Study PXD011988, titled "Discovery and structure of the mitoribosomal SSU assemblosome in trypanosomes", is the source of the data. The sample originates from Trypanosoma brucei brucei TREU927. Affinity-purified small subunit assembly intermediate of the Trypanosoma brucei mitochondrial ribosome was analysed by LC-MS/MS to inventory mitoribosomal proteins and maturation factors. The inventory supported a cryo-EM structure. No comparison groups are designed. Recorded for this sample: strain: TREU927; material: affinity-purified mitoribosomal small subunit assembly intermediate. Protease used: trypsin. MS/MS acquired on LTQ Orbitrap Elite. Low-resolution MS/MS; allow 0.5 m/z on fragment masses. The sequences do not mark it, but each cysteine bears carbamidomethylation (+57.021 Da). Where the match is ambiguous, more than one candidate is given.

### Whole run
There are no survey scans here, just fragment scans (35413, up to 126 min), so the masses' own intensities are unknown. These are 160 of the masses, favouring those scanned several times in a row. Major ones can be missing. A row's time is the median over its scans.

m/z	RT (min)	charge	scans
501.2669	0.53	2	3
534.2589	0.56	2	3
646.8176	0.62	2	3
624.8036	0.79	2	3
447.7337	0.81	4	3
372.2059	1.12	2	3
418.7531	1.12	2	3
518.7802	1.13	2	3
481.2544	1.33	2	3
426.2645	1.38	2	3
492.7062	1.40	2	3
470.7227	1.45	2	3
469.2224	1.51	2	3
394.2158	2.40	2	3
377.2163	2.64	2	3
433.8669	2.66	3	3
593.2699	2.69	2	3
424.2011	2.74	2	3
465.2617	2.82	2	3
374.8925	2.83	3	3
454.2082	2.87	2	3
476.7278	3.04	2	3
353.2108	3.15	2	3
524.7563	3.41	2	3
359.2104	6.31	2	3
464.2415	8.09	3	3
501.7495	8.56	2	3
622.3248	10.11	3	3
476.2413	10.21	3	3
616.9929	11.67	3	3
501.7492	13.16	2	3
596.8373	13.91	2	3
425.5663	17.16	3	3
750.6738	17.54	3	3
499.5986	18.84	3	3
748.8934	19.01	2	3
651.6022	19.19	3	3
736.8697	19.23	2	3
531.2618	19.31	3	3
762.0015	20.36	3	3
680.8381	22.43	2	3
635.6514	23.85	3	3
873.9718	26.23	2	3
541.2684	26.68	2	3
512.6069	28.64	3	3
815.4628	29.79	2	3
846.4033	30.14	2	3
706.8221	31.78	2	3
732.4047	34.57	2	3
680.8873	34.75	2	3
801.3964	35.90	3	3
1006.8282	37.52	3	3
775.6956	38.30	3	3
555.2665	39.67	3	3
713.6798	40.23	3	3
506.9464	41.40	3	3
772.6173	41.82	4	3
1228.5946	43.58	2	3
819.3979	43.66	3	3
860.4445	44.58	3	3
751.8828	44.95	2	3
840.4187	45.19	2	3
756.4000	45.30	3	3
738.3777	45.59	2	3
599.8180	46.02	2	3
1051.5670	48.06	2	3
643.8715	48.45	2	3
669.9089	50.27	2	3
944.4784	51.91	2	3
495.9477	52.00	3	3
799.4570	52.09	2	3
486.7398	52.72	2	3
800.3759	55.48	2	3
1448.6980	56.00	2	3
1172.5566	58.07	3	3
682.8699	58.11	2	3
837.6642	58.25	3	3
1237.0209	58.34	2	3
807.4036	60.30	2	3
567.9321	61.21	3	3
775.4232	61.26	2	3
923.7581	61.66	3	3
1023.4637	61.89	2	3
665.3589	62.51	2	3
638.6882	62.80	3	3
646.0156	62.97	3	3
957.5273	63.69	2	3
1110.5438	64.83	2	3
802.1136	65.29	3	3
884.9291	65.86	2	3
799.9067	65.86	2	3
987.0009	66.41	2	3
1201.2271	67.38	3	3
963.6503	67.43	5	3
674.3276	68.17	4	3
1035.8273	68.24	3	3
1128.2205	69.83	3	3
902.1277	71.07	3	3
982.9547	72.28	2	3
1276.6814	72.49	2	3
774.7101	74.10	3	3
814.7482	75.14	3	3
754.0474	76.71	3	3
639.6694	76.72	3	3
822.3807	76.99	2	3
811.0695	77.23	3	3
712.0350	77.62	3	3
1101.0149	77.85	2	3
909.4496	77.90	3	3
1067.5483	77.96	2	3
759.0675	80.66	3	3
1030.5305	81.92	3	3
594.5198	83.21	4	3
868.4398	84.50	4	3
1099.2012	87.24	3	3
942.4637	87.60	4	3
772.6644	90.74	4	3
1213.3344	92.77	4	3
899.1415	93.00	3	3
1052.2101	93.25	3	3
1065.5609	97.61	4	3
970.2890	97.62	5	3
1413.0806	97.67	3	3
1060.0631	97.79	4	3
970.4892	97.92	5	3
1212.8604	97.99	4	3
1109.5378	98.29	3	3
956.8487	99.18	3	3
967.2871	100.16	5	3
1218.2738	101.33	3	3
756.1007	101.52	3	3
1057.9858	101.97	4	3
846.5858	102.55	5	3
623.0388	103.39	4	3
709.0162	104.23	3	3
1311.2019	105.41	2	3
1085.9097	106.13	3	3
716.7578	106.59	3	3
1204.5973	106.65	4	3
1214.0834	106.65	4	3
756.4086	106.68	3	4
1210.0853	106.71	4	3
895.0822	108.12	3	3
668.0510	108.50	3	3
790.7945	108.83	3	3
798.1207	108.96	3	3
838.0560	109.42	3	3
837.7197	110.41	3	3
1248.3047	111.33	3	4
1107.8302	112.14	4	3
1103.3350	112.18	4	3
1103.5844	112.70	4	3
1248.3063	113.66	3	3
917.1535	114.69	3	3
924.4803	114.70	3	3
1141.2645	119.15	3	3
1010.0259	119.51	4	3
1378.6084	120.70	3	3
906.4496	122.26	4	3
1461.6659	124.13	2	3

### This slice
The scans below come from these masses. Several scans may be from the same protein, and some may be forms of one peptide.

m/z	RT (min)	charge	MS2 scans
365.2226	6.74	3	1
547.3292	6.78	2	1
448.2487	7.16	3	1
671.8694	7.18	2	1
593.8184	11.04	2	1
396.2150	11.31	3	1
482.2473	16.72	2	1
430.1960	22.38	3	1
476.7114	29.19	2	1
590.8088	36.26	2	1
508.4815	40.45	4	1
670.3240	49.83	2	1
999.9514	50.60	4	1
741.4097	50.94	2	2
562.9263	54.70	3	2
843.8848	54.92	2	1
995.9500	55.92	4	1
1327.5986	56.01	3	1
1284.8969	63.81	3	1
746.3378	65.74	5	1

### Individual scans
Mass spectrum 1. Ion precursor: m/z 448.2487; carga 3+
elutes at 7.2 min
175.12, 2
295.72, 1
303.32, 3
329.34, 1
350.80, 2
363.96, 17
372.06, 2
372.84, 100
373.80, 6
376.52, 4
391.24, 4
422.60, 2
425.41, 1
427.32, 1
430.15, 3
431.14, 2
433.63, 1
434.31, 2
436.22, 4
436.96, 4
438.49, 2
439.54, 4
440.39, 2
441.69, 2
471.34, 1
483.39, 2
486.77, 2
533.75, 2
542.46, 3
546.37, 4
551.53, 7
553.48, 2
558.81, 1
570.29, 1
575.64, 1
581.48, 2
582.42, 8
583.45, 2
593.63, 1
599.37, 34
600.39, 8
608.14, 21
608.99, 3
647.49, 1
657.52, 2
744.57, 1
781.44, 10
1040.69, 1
Shortlist:
- KLELDPTNEKR [99%]
Protein: Uncharacterized protein (Tb09.211.2430, Q38DR3)
Fragment matches: y6^2 372.84, b5 599.37, y10^2 608.14, y6-H2O^2 363.96, b5 isotope 600.39, b5-NH3 582.42, y9^2 551.53, y4 546.37, y7^2 430.15, y2 303.32, y9-H2O^2 542.46, y1 175.12, b5-H2O 581.48, b5-NH3 isotope 583.45, y8^2 486.77

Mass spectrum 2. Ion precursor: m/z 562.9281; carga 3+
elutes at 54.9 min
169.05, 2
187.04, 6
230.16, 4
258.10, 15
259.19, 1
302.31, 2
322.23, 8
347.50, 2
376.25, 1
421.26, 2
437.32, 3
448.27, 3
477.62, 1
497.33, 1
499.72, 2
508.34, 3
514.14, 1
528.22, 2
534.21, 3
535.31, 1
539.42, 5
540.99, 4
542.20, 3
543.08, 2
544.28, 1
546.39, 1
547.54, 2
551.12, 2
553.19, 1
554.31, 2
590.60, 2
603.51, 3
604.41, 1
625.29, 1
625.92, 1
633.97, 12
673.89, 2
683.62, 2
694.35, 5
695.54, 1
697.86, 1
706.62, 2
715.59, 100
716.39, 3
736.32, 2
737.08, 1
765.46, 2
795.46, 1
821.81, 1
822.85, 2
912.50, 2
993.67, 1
Shortlist:
- AWYWKEEWADFR [99%]
Protein: Uncharacterized protein (Tb09.211.2430, Q38DR3)
Fragment matches: y10^2 715.59, b2 258.10, y9^2 633.97, y2 322.23, y5 694.35, a2 230.16, y8^2 540.99, y4 508.34, y3 437.32, b3 421.26, b10^2 683.62, y5 isotope 695.54

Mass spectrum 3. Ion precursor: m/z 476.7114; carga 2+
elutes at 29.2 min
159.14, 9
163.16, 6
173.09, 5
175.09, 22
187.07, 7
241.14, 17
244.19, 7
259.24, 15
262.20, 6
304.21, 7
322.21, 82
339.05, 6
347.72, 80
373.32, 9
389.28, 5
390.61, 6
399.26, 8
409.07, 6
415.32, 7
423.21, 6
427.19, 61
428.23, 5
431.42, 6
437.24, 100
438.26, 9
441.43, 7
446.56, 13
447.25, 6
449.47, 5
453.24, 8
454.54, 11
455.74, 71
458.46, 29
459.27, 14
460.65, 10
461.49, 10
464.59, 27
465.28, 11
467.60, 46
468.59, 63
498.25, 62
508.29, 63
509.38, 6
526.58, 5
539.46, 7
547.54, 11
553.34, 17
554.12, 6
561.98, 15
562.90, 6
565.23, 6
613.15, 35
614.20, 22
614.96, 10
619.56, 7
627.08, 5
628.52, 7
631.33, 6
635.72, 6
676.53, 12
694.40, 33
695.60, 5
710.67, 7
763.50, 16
Relative to scan 2, the neutral mass is about 734.35 Da lighter. Shared peaks include scan 2's y2, y3, y4 and y5.
Shortlist:
- EEWADFR [90%]
Protein: Uncharacterized protein (Tb09.211.2430, Q38DR3)
Fragment matches: y3 437.24, y2 322.21, y5^2 347.72, y4 508.29, b4-H2O 498.25, b3-H2O 427.19, parent-H2O^2 467.60, y5 694.40, y1 175.09, b2-H2O 241.14, b2 259.24, immonium W 159.14, y3 isotope 438.26, y2-H2O 304.21, b5 631.33, y4 isotope 509.38, b3-H2O isotope 428.23

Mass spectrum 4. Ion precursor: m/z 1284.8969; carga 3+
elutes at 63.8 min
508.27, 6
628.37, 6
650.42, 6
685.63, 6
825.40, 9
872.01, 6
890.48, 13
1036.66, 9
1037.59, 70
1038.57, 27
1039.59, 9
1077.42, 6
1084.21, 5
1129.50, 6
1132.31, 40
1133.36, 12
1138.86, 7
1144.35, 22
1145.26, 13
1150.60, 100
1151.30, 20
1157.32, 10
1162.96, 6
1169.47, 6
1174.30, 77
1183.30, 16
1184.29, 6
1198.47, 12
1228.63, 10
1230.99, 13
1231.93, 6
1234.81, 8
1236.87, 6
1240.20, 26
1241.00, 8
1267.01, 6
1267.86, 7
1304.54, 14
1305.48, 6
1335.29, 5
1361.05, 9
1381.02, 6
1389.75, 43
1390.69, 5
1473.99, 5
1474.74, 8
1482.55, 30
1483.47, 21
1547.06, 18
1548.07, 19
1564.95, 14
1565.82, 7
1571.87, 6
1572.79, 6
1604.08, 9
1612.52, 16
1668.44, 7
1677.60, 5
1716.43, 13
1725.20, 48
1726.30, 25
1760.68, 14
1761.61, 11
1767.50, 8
Shortlist:
- FWAPQMEWGIENTPSQEQYQEHVPDTTDADFR [90%]
Protein: Uncharacterized protein (Tb09.211.2430, Q38DR3)
Fragment matches: y29^3 1150.60, y30^3 1174.30, y9 1037.59, y29^2 1725.20, y19^2 1132.31, y25^2 1482.55, y9 isotope 1038.57, y26^2 1547.06, y27^2 1612.52, b26^2 1564.95, y30^2 1760.68, y22^2 1304.54, b7 890.48, y21-NH3^2 or y21-H2O^2 1230.99, b10-H2O 1228.63, y23^2 1361.05, y7 825.40, b13-H2O 1572.79, y4 508.27

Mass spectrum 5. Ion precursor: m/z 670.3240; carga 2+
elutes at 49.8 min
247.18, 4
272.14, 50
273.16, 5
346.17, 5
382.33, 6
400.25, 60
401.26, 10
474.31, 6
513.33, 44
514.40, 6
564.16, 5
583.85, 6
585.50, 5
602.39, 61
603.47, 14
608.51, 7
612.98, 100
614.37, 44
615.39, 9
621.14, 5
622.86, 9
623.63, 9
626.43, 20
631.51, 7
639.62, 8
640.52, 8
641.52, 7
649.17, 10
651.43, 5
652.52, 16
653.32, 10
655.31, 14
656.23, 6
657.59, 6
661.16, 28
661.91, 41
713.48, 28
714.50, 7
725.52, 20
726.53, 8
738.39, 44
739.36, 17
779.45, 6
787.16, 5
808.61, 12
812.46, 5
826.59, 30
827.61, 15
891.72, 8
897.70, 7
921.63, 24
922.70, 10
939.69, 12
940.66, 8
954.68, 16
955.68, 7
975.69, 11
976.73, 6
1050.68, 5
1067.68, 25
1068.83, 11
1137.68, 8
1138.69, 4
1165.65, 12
Shortlist: unidentified

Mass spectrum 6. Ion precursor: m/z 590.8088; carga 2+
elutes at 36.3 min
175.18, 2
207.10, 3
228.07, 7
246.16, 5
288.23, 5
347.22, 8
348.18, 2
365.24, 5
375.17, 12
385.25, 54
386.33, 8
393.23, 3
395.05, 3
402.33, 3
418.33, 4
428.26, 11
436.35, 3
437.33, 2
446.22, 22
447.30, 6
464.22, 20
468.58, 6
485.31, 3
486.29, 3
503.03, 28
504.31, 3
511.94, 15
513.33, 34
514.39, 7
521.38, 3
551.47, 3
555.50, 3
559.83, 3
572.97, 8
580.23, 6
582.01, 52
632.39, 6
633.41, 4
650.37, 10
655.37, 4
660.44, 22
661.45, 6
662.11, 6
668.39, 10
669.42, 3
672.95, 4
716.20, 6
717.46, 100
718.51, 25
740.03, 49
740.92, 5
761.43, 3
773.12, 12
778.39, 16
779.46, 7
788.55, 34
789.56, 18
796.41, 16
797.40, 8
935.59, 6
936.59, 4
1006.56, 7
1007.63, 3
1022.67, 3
Shortlist:
- TGSFAGFQPLR [99%]
Protein: Uncharacterized protein (Tb09.211.2430, Q38DR3)
Fragment matches: y6 717.46, y3 385.25, parent-H2O^2 582.01, y4 513.33, y7 788.55, y9-H2O^2 503.03, y6 isotope 718.51, b5-H2O 446.22, y5 660.44, b5 464.22, y7 isotope 789.56, b8-H2O 778.39, b8 796.41, y9^2 511.94, b4-H2O 375.17, b7-H2O 650.37, b7 668.39, y3 isotope 386.33, b8 isotope 797.40, b3-H2O 228.07, b10 1006.56, y4 isotope 514.39, y8 935.59, b5-H2O isotope 447.30, y5 isotope 661.45, y2 288.23, a4 365.24, b3 246.16, y8 isotope 936.59, b4 393.23, b6 521.38, y9 1022.67, b10 isotope 1007.63, b7 isotope 669.42, y1 175.18

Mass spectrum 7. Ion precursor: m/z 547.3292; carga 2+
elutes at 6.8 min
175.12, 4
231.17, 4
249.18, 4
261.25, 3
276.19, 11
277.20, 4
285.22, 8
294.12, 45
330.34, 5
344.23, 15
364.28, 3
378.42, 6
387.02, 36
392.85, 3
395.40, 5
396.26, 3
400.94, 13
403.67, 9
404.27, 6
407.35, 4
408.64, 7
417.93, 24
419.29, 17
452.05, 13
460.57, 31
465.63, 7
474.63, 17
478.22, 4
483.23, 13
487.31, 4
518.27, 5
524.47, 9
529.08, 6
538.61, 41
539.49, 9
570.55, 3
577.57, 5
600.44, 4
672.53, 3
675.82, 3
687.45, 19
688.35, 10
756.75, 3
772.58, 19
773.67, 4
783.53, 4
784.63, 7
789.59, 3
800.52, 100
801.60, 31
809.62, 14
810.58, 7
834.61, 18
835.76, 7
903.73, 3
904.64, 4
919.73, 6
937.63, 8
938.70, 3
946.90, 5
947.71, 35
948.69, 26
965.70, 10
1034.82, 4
Shortlist:
- RKPAAYIFK [99%]
Protein: Uncharacterized protein (Tb09.211.2430, Q38DR3)
Fragment matches: b7 800.52, y2 294.12, parent-H2O^2 538.61, b8 947.71, b7 isotope 801.60, b8 isotope 948.69, b6 687.45, a7 772.58, b8^2 474.63, b6^2 344.23, y7 809.62, b7^2 400.94, y2-H2O 276.19, b6 isotope 688.35, b5 524.47, b2 285.22, y8 937.63, y7 isotope 810.58, b7-NH3 783.53, y3 407.35, y8 isotope 938.70, y4 570.55, b3-H2O 364.28

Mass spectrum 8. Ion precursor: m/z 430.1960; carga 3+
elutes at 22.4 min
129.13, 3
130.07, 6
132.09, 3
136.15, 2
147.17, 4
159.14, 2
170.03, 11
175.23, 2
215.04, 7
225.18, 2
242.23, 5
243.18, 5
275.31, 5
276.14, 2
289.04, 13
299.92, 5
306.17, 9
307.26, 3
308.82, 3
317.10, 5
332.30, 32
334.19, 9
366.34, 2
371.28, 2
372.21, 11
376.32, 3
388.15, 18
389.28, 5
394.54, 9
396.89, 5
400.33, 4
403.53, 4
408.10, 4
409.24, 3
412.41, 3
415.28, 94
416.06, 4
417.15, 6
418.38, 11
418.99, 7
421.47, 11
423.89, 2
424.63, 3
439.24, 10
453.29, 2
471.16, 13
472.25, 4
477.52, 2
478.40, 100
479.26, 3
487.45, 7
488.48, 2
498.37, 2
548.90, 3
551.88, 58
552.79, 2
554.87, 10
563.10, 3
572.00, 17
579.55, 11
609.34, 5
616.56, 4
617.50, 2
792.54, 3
Shortlist:
- WFYESHYTR [99%]
Protein: Uncharacterized protein (Tb09.211.2430, Q38DR3)
Fragment matches: y7^2 478.40, y8^2 551.88, y5^2 332.30, y6-NH3^2 or y6-H2O^2 388.15, y4^2 289.04, y3 439.24, a2 306.17, b2 334.19, y1 175.23, immonium Y 136.15

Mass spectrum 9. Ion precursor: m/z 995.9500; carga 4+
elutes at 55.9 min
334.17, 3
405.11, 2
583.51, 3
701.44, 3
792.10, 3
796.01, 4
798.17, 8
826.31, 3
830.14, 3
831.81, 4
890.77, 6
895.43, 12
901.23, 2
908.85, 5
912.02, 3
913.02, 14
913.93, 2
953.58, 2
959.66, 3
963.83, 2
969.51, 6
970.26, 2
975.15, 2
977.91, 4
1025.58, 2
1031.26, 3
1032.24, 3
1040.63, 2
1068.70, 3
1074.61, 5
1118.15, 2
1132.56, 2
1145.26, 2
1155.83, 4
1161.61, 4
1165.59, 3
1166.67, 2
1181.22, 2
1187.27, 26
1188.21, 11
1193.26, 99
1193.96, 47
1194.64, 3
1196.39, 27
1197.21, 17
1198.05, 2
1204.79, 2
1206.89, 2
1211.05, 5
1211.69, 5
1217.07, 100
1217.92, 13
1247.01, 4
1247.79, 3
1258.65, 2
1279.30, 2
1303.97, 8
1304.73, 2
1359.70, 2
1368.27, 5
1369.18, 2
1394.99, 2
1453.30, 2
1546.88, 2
Against scan 4, this peptide measures about 128.10 Da heavier. Shifted by that mass, divided by the ion's charge: that scan's y9 to 1165.59 (y10 here), y19^2 to 1196.39 (y20^2 here), y22^2 to 1368.27 (y23^2 here), y29^3 to 1193.26 (y30^3 here).
Shortlist:
- FWAPQMEWGIENTPSQEQYQEHVPDTTDADFRK [99%]
Protein: Uncharacterized protein (Tb09.211.2430, Q38DR3)
Fragment matches: y30^3 1193.26, y20^2 1196.39, y23^2 1368.27, y10 1165.59, b2 334.17, y14^2 830.14, y10^2 583.51, y12^2 701.44, b3 405.11, y10 isotope 1166.67

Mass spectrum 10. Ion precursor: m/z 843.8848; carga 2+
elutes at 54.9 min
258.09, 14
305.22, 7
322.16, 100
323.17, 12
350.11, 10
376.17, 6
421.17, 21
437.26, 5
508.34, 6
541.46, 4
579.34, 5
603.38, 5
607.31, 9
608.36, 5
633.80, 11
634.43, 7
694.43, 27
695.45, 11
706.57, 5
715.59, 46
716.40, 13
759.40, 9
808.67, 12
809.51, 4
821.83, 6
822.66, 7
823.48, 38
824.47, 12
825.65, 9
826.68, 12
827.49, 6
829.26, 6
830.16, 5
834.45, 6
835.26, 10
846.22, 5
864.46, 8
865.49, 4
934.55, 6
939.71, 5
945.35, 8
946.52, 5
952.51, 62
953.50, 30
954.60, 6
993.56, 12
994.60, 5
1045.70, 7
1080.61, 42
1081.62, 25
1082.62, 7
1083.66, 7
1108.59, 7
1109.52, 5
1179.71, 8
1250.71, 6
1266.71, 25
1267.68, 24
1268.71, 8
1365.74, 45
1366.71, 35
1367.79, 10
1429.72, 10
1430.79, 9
The same neutral mass as scan 2, in a different charge state and at about the same time. The peaks in common include scan 2's b2, b3, y2, y3, y4, y5, y9^2 and y10^2.
Shortlist:
- AWYWKEEWADFR [99%]
Protein: Uncharacterized protein (Tb09.211.2430, Q38DR3)
Fragment matches: y2 322.16, y7 952.51, y10^2 715.59, b10 1365.74, y8 1080.61, y6 823.48, b10 isotope 1366.71, y7 isotope 953.50, y5 694.43, y8 isotope 1081.62, y9 1266.71, y9 isotope 1267.68, b3 421.17, b2 258.09, b7 993.56, y11^2 808.67, y6 isotope 824.47, y9^2 633.80, y5 isotope 695.45, parent-H2O^2 835.26, y10 1429.72, y10 isotope 1430.79, b4 607.31, b8 1179.71, b6 864.46, y2-NH3 305.22, y7-H2O 934.55, y4 508.34, b9 1250.71, y3 437.26, a4 579.34, b7 isotope 994.60, b6 isotope 865.49

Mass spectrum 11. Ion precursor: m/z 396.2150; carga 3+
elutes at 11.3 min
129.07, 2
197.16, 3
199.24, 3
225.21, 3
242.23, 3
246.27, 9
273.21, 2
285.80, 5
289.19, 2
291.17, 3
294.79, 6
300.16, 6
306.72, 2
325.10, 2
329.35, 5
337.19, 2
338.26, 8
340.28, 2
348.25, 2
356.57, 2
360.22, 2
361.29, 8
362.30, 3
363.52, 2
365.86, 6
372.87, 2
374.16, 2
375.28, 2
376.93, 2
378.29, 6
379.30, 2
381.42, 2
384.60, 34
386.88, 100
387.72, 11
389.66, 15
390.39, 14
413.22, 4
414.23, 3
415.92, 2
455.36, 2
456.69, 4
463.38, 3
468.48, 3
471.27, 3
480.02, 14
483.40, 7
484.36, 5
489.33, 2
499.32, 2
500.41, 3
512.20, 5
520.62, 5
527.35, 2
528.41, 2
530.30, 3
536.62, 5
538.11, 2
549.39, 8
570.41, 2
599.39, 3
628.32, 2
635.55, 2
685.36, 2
Shortlist:
- KLELDPTNEK [98%]
Protein: Uncharacterized protein (Tb09.211.2430, Q38DR3)
Fragment matches: y4^2 246.27, y5^2 294.79, b5 599.39, b2 242.23

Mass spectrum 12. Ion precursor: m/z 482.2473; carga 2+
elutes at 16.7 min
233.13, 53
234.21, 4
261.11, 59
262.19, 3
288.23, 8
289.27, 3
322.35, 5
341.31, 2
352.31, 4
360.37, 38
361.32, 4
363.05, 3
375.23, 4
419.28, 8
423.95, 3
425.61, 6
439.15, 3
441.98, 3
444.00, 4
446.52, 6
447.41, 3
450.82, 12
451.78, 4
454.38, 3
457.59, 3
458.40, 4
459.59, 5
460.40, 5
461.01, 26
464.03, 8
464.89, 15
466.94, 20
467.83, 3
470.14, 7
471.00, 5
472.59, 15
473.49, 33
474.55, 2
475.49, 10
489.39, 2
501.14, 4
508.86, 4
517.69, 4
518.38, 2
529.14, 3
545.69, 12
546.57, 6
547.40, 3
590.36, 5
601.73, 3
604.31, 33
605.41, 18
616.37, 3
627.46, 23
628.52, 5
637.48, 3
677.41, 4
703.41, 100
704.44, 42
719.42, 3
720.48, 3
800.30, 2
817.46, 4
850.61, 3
Shortlist:
- LFVDEANR [98%]
Protein: WW domain-containing protein (Tb10.61.2080, Q388E4)
Fragment matches: y6 703.41, b2 261.11, a2 233.13, y6 isotope 704.44, b3 or y3 360.37, parent-H2O^2 473.49, y5 604.31, b4 475.49, y7 850.61, y4 489.39

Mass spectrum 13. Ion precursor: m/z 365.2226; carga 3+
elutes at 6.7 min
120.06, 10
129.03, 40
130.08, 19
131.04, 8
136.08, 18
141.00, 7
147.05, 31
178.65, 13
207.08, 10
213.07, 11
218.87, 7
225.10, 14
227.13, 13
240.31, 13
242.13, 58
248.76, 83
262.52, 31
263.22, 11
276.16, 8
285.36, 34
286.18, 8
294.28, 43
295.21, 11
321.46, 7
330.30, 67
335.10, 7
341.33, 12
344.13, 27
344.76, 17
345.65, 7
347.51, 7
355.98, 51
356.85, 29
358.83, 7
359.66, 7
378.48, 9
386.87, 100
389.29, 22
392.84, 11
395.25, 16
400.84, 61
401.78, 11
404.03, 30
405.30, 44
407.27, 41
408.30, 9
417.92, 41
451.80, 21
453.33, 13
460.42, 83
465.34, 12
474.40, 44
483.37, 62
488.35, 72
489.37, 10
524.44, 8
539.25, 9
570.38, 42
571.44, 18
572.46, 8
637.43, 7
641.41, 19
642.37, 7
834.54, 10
Same neutral mass as scan 7, at another charge and at about the same time. Shared peaks include scan 7's b5, b6^2, b7^2, b8^2, y2, y3 and y4.
Shortlist:
- RKPAAYIFK [99%]
Protein: Uncharacterized protein (Tb09.211.2430, Q38DR3)
Fragment matches: b7^2 400.84, y7^2 405.30, b8^2 474.40, y2 294.28, y4 570.38, y3 407.27, y1 147.05, b5^2 262.52, b6^2 344.13, y3-H2O 389.29, y5 641.41, y4 isotope 571.44, immonium Y 136.08, b4^2 227.13, b4 453.33, b8-H2O^2 465.34, immonium F 120.06, y3 isotope 408.30, b5 524.44, y5^2 321.46, y5 isotope 642.37

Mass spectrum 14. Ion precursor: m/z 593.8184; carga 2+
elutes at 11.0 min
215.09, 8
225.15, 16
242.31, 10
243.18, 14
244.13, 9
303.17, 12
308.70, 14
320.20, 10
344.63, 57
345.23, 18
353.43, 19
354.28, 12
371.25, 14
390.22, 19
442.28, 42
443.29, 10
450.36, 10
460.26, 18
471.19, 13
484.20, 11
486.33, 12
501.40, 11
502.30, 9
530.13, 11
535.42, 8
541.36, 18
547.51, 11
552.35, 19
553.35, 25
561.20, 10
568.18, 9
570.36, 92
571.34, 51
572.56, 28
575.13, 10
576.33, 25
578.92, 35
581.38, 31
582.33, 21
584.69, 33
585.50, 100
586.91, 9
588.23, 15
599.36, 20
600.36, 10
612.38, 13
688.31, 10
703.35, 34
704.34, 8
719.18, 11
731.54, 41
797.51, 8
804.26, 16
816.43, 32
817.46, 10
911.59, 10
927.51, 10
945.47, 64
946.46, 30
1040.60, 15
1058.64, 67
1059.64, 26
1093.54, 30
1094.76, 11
Shortlist:
- KLELDPTNEK [99%]
Protein: Uncharacterized protein (Tb09.211.2430, Q38DR3)
Fragment matches: y9 1058.64, y8 945.47, y6 703.35, parent-H2O^2 584.69, y7 816.43, b5-H2O 581.38, y8 isotope 946.46, y9 isotope 1059.64, b5 599.36, y3 390.22, b2-NH3 225.15, y5 588.23, b9 1040.60, b3 371.25, b4 484.20, b5 isotope 600.36, b2 242.31, y8-H2O 927.51, b8 911.59, y7 isotope 817.46, y6 isotope 704.34, b7 797.51

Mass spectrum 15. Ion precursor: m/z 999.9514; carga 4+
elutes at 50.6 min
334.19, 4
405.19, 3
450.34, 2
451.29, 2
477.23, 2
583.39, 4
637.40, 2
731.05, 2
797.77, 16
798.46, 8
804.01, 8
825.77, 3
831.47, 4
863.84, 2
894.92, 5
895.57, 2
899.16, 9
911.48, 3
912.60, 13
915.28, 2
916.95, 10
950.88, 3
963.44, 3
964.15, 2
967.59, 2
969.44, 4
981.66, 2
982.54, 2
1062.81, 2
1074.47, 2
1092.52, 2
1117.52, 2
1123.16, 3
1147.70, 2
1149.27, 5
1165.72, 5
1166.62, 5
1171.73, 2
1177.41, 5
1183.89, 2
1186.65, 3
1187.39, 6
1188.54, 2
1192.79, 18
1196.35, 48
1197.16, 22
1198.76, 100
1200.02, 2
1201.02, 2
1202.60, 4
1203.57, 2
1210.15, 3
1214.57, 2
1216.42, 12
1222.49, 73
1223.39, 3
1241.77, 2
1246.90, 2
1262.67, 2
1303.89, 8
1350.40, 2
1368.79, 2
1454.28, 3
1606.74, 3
Relative to scan 9, the neutral mass is about 16.01 Da heavier. Shared peaks include that scan's b2, b3, y10, y10^2 and y20^2.
Shortlist:
- FWAPQM[+15.9949]EWGIENTPSQEQYQEHVPDTTDADFRK [90%]
Protein: Uncharacterized protein (Tb09.211.2430, Q38DR3)
Fragment matches: y20^2 1196.35, y20^3 797.77, y23^3 912.60, y22^2 1303.89, y10 1165.72, y10 isotope 1166.62, y10^2 583.39, b2 334.19, b3 405.19, y15^2 911.48, b13 1606.74, y8^2 477.23, b10 1262.67, b8 1092.52, y3 450.34

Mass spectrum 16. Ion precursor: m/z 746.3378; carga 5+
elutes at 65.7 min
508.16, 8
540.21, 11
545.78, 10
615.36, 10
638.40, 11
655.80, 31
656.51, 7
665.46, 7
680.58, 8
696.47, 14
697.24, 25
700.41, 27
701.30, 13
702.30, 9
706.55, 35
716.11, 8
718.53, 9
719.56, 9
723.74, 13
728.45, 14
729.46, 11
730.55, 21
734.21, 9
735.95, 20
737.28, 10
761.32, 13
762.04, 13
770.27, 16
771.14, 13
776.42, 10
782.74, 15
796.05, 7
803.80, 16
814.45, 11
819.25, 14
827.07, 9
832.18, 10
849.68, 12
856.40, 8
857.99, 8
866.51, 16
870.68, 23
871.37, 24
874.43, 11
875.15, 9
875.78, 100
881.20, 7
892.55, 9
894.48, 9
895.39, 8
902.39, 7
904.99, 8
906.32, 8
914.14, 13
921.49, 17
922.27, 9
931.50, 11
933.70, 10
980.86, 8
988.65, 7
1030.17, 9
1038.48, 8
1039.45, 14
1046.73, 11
Shortlist: no reliable match

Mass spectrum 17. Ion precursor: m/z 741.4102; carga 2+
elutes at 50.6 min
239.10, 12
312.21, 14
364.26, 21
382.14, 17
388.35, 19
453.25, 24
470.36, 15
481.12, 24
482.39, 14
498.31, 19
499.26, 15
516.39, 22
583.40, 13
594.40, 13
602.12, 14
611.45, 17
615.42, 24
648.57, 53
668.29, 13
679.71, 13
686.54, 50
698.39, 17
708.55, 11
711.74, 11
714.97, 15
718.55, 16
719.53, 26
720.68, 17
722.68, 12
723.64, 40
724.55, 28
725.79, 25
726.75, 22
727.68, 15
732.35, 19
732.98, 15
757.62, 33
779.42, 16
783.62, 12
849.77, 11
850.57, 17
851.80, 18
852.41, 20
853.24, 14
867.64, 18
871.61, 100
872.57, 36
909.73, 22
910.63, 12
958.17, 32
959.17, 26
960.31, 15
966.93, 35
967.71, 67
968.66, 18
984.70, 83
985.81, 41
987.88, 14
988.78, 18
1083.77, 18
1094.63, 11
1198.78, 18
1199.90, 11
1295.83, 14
Shortlist:
- WPDVINAAVQIQK [99%]
Protein: Uncharacterized protein (Tb09.211.2430, Q38DR3)
Fragment matches: y8 871.61, y9 984.70, y9-NH3 967.71, y12^2 648.57, y6 686.54, y9 isotope 985.81, y8 isotope 872.57, y7 757.62, y5 615.42, y4 516.39, y3 388.35, b4 498.31, b8 867.64, y9-NH3 isotope 968.66, y11 1198.78, y10 1083.77, b8-NH3 850.57, b5 611.45, b7-NH3 779.42, a4 470.36, y12 1295.83, a5 583.40, b10 1094.63, y11 isotope 1199.90

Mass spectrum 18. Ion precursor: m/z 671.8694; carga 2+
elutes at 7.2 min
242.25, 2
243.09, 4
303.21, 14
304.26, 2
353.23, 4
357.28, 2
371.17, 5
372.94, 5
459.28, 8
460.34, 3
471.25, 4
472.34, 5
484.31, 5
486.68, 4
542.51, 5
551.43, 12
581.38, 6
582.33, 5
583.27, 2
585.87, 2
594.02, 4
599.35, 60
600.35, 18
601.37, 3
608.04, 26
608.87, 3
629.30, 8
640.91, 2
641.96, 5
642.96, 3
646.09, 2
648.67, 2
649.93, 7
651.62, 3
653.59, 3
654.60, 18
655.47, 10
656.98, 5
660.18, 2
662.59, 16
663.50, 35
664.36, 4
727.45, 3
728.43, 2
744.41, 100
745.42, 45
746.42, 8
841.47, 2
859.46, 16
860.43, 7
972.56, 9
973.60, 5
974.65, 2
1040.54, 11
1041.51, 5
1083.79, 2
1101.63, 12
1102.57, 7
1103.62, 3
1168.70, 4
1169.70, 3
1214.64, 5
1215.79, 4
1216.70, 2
Same neutral mass as scan 1, in a different charge state and at about the same time. The peaks in common include that scan's b5, y2, y9^2 and y10^2.
Shortlist:
- KLELDPTNEKR [99%]
Protein: Uncharacterized protein (Tb09.211.2430, Q38DR3)
Fragment matches: y6 744.41, b5 599.35, y6 isotope 745.42, y10^2 608.04, b5 isotope 600.35, parent-H2O^2 662.59, y7 859.46, y2 303.21, y9 1101.63, y9^2 551.43, b9 1040.54, y8 972.56, y5-H2O 629.30, y7 isotope 860.43, y9 isotope 1102.57, b5-H2O 581.38, b9 isotope 1041.51, y8 isotope 973.60, b4 484.31, y10 1214.64, b3 371.17, b10 1168.70, y10 isotope 1215.79, b3-H2O 353.23, y6-NH3 727.45, b10 isotope 1169.70, b2 242.25, y7-H2O 841.47

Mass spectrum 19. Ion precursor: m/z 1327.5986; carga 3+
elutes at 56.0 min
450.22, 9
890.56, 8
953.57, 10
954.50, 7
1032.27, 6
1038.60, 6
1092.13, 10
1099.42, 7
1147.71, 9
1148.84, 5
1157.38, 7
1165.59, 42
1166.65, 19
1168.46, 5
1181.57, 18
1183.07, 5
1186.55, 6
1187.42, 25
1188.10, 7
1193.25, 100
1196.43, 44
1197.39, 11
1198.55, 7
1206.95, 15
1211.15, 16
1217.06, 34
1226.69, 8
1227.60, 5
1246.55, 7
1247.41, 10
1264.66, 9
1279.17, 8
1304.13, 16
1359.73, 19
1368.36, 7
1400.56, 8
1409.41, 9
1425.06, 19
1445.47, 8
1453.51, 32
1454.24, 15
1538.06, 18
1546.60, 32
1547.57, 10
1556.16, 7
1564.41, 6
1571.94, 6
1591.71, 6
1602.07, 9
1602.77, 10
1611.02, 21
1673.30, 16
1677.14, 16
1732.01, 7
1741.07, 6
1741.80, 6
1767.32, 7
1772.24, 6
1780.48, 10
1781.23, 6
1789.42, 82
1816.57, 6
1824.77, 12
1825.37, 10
Same neutral mass as scan 9, at another charge and at about the same time. Recurring here: that scan's y10, y20^2, y23^2 and y30^3.
Shortlist:
- FWAPQMEWGIENTPSQEQYQEHVPDTTDADFRK [90%]
Protein: Uncharacterized protein (Tb09.211.2430, Q38DR3)
Fragment matches: y30^3 1193.25, y20^2 1196.43, y10 1165.59, y26^2 1546.60, y25^2 1453.51, y27^2 1611.02, y10 isotope 1166.65, y24^2 1425.06, b28^2 1673.30, y31^2 1824.77, y8 953.57, y27-H2O^2 or y27-NH3^2 1602.07, y11 1264.66, y19^2 1147.71, y3 450.22, b7 890.56, y23^2 1368.36, y8 isotope 954.50, b26-H2O^2 1556.16

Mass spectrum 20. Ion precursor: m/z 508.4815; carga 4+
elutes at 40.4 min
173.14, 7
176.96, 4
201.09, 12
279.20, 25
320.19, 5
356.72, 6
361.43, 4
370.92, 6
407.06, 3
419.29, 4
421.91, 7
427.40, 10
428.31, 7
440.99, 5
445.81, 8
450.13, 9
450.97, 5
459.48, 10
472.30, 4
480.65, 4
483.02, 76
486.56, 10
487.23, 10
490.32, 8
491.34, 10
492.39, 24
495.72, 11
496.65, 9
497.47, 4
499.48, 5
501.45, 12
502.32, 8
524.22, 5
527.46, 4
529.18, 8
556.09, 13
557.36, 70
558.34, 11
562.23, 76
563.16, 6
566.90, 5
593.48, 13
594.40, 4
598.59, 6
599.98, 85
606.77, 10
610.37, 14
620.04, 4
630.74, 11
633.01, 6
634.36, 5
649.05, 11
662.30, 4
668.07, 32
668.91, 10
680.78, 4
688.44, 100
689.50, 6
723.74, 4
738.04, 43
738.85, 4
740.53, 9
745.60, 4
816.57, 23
Shortlist: no reliable match

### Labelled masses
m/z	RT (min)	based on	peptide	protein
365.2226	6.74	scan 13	RKPAAYIFK	Uncharacterized protein (Q38DR3)
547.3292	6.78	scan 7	RKPAAYIFK	Uncharacterized protein (Q38DR3)
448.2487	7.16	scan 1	KLELDPTNEKR	Uncharacterized protein (Q38DR3)
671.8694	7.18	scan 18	KLELDPTNEKR	Uncharacterized protein (Q38DR3)
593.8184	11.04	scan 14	KLELDPTNEK	Uncharacterized protein (Q38DR3)
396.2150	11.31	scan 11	KLELDPTNEK	Uncharacterized protein (Q38DR3)
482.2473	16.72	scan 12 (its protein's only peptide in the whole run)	LFVDEANR	WW domain-containing protein (Q388E4) (rests on one peptide)
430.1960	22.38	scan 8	WFYESHYTR	Uncharacterized protein (Q38DR3)
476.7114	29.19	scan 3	EEWADFR	Uncharacterized protein (Q38DR3)
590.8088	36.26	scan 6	TGSFAGFQPLR	Uncharacterized protein (Q38DR3)
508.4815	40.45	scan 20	unknown	-
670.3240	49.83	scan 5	unknown	-
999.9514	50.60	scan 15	FWAPQM[+15.9949]EWGIENTPSQEQYQEHVPDTTDADFRK	Uncharacterized protein (Q38DR3)
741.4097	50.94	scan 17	WPDVINAAVQIQK	Uncharacterized protein (Q38DR3)
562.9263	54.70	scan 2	AWYWKEEWADFR	Uncharacterized protein (Q38DR3)
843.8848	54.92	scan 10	AWYWKEEWADFR	Uncharacterized protein (Q38DR3)
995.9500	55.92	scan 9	FWAPQMEWGIENTPSQEQYQEHVPDTTDADFRK	Uncharacterized protein (Q38DR3)
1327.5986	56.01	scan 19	FWAPQMEWGIENTPSQEQYQEHVPDTTDADFRK	Uncharacterized protein (Q38DR3)
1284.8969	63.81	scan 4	FWAPQMEWGIENTPSQEQYQEHVPDTTDADFR	Uncharacterized protein (Q38DR3)
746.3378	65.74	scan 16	unknown	-

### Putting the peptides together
- Scans 1, 2, 3, 4, 6, 7, 8, 9, 10, 11, 13, 14, 15, 17, 18 and 19: 10 peptides of Uncharacterized protein (Tb09.211.2430, Q38DR3). These scans cover residues 458-468, 490-534, 545-564 and 576-597 of its 602 residues.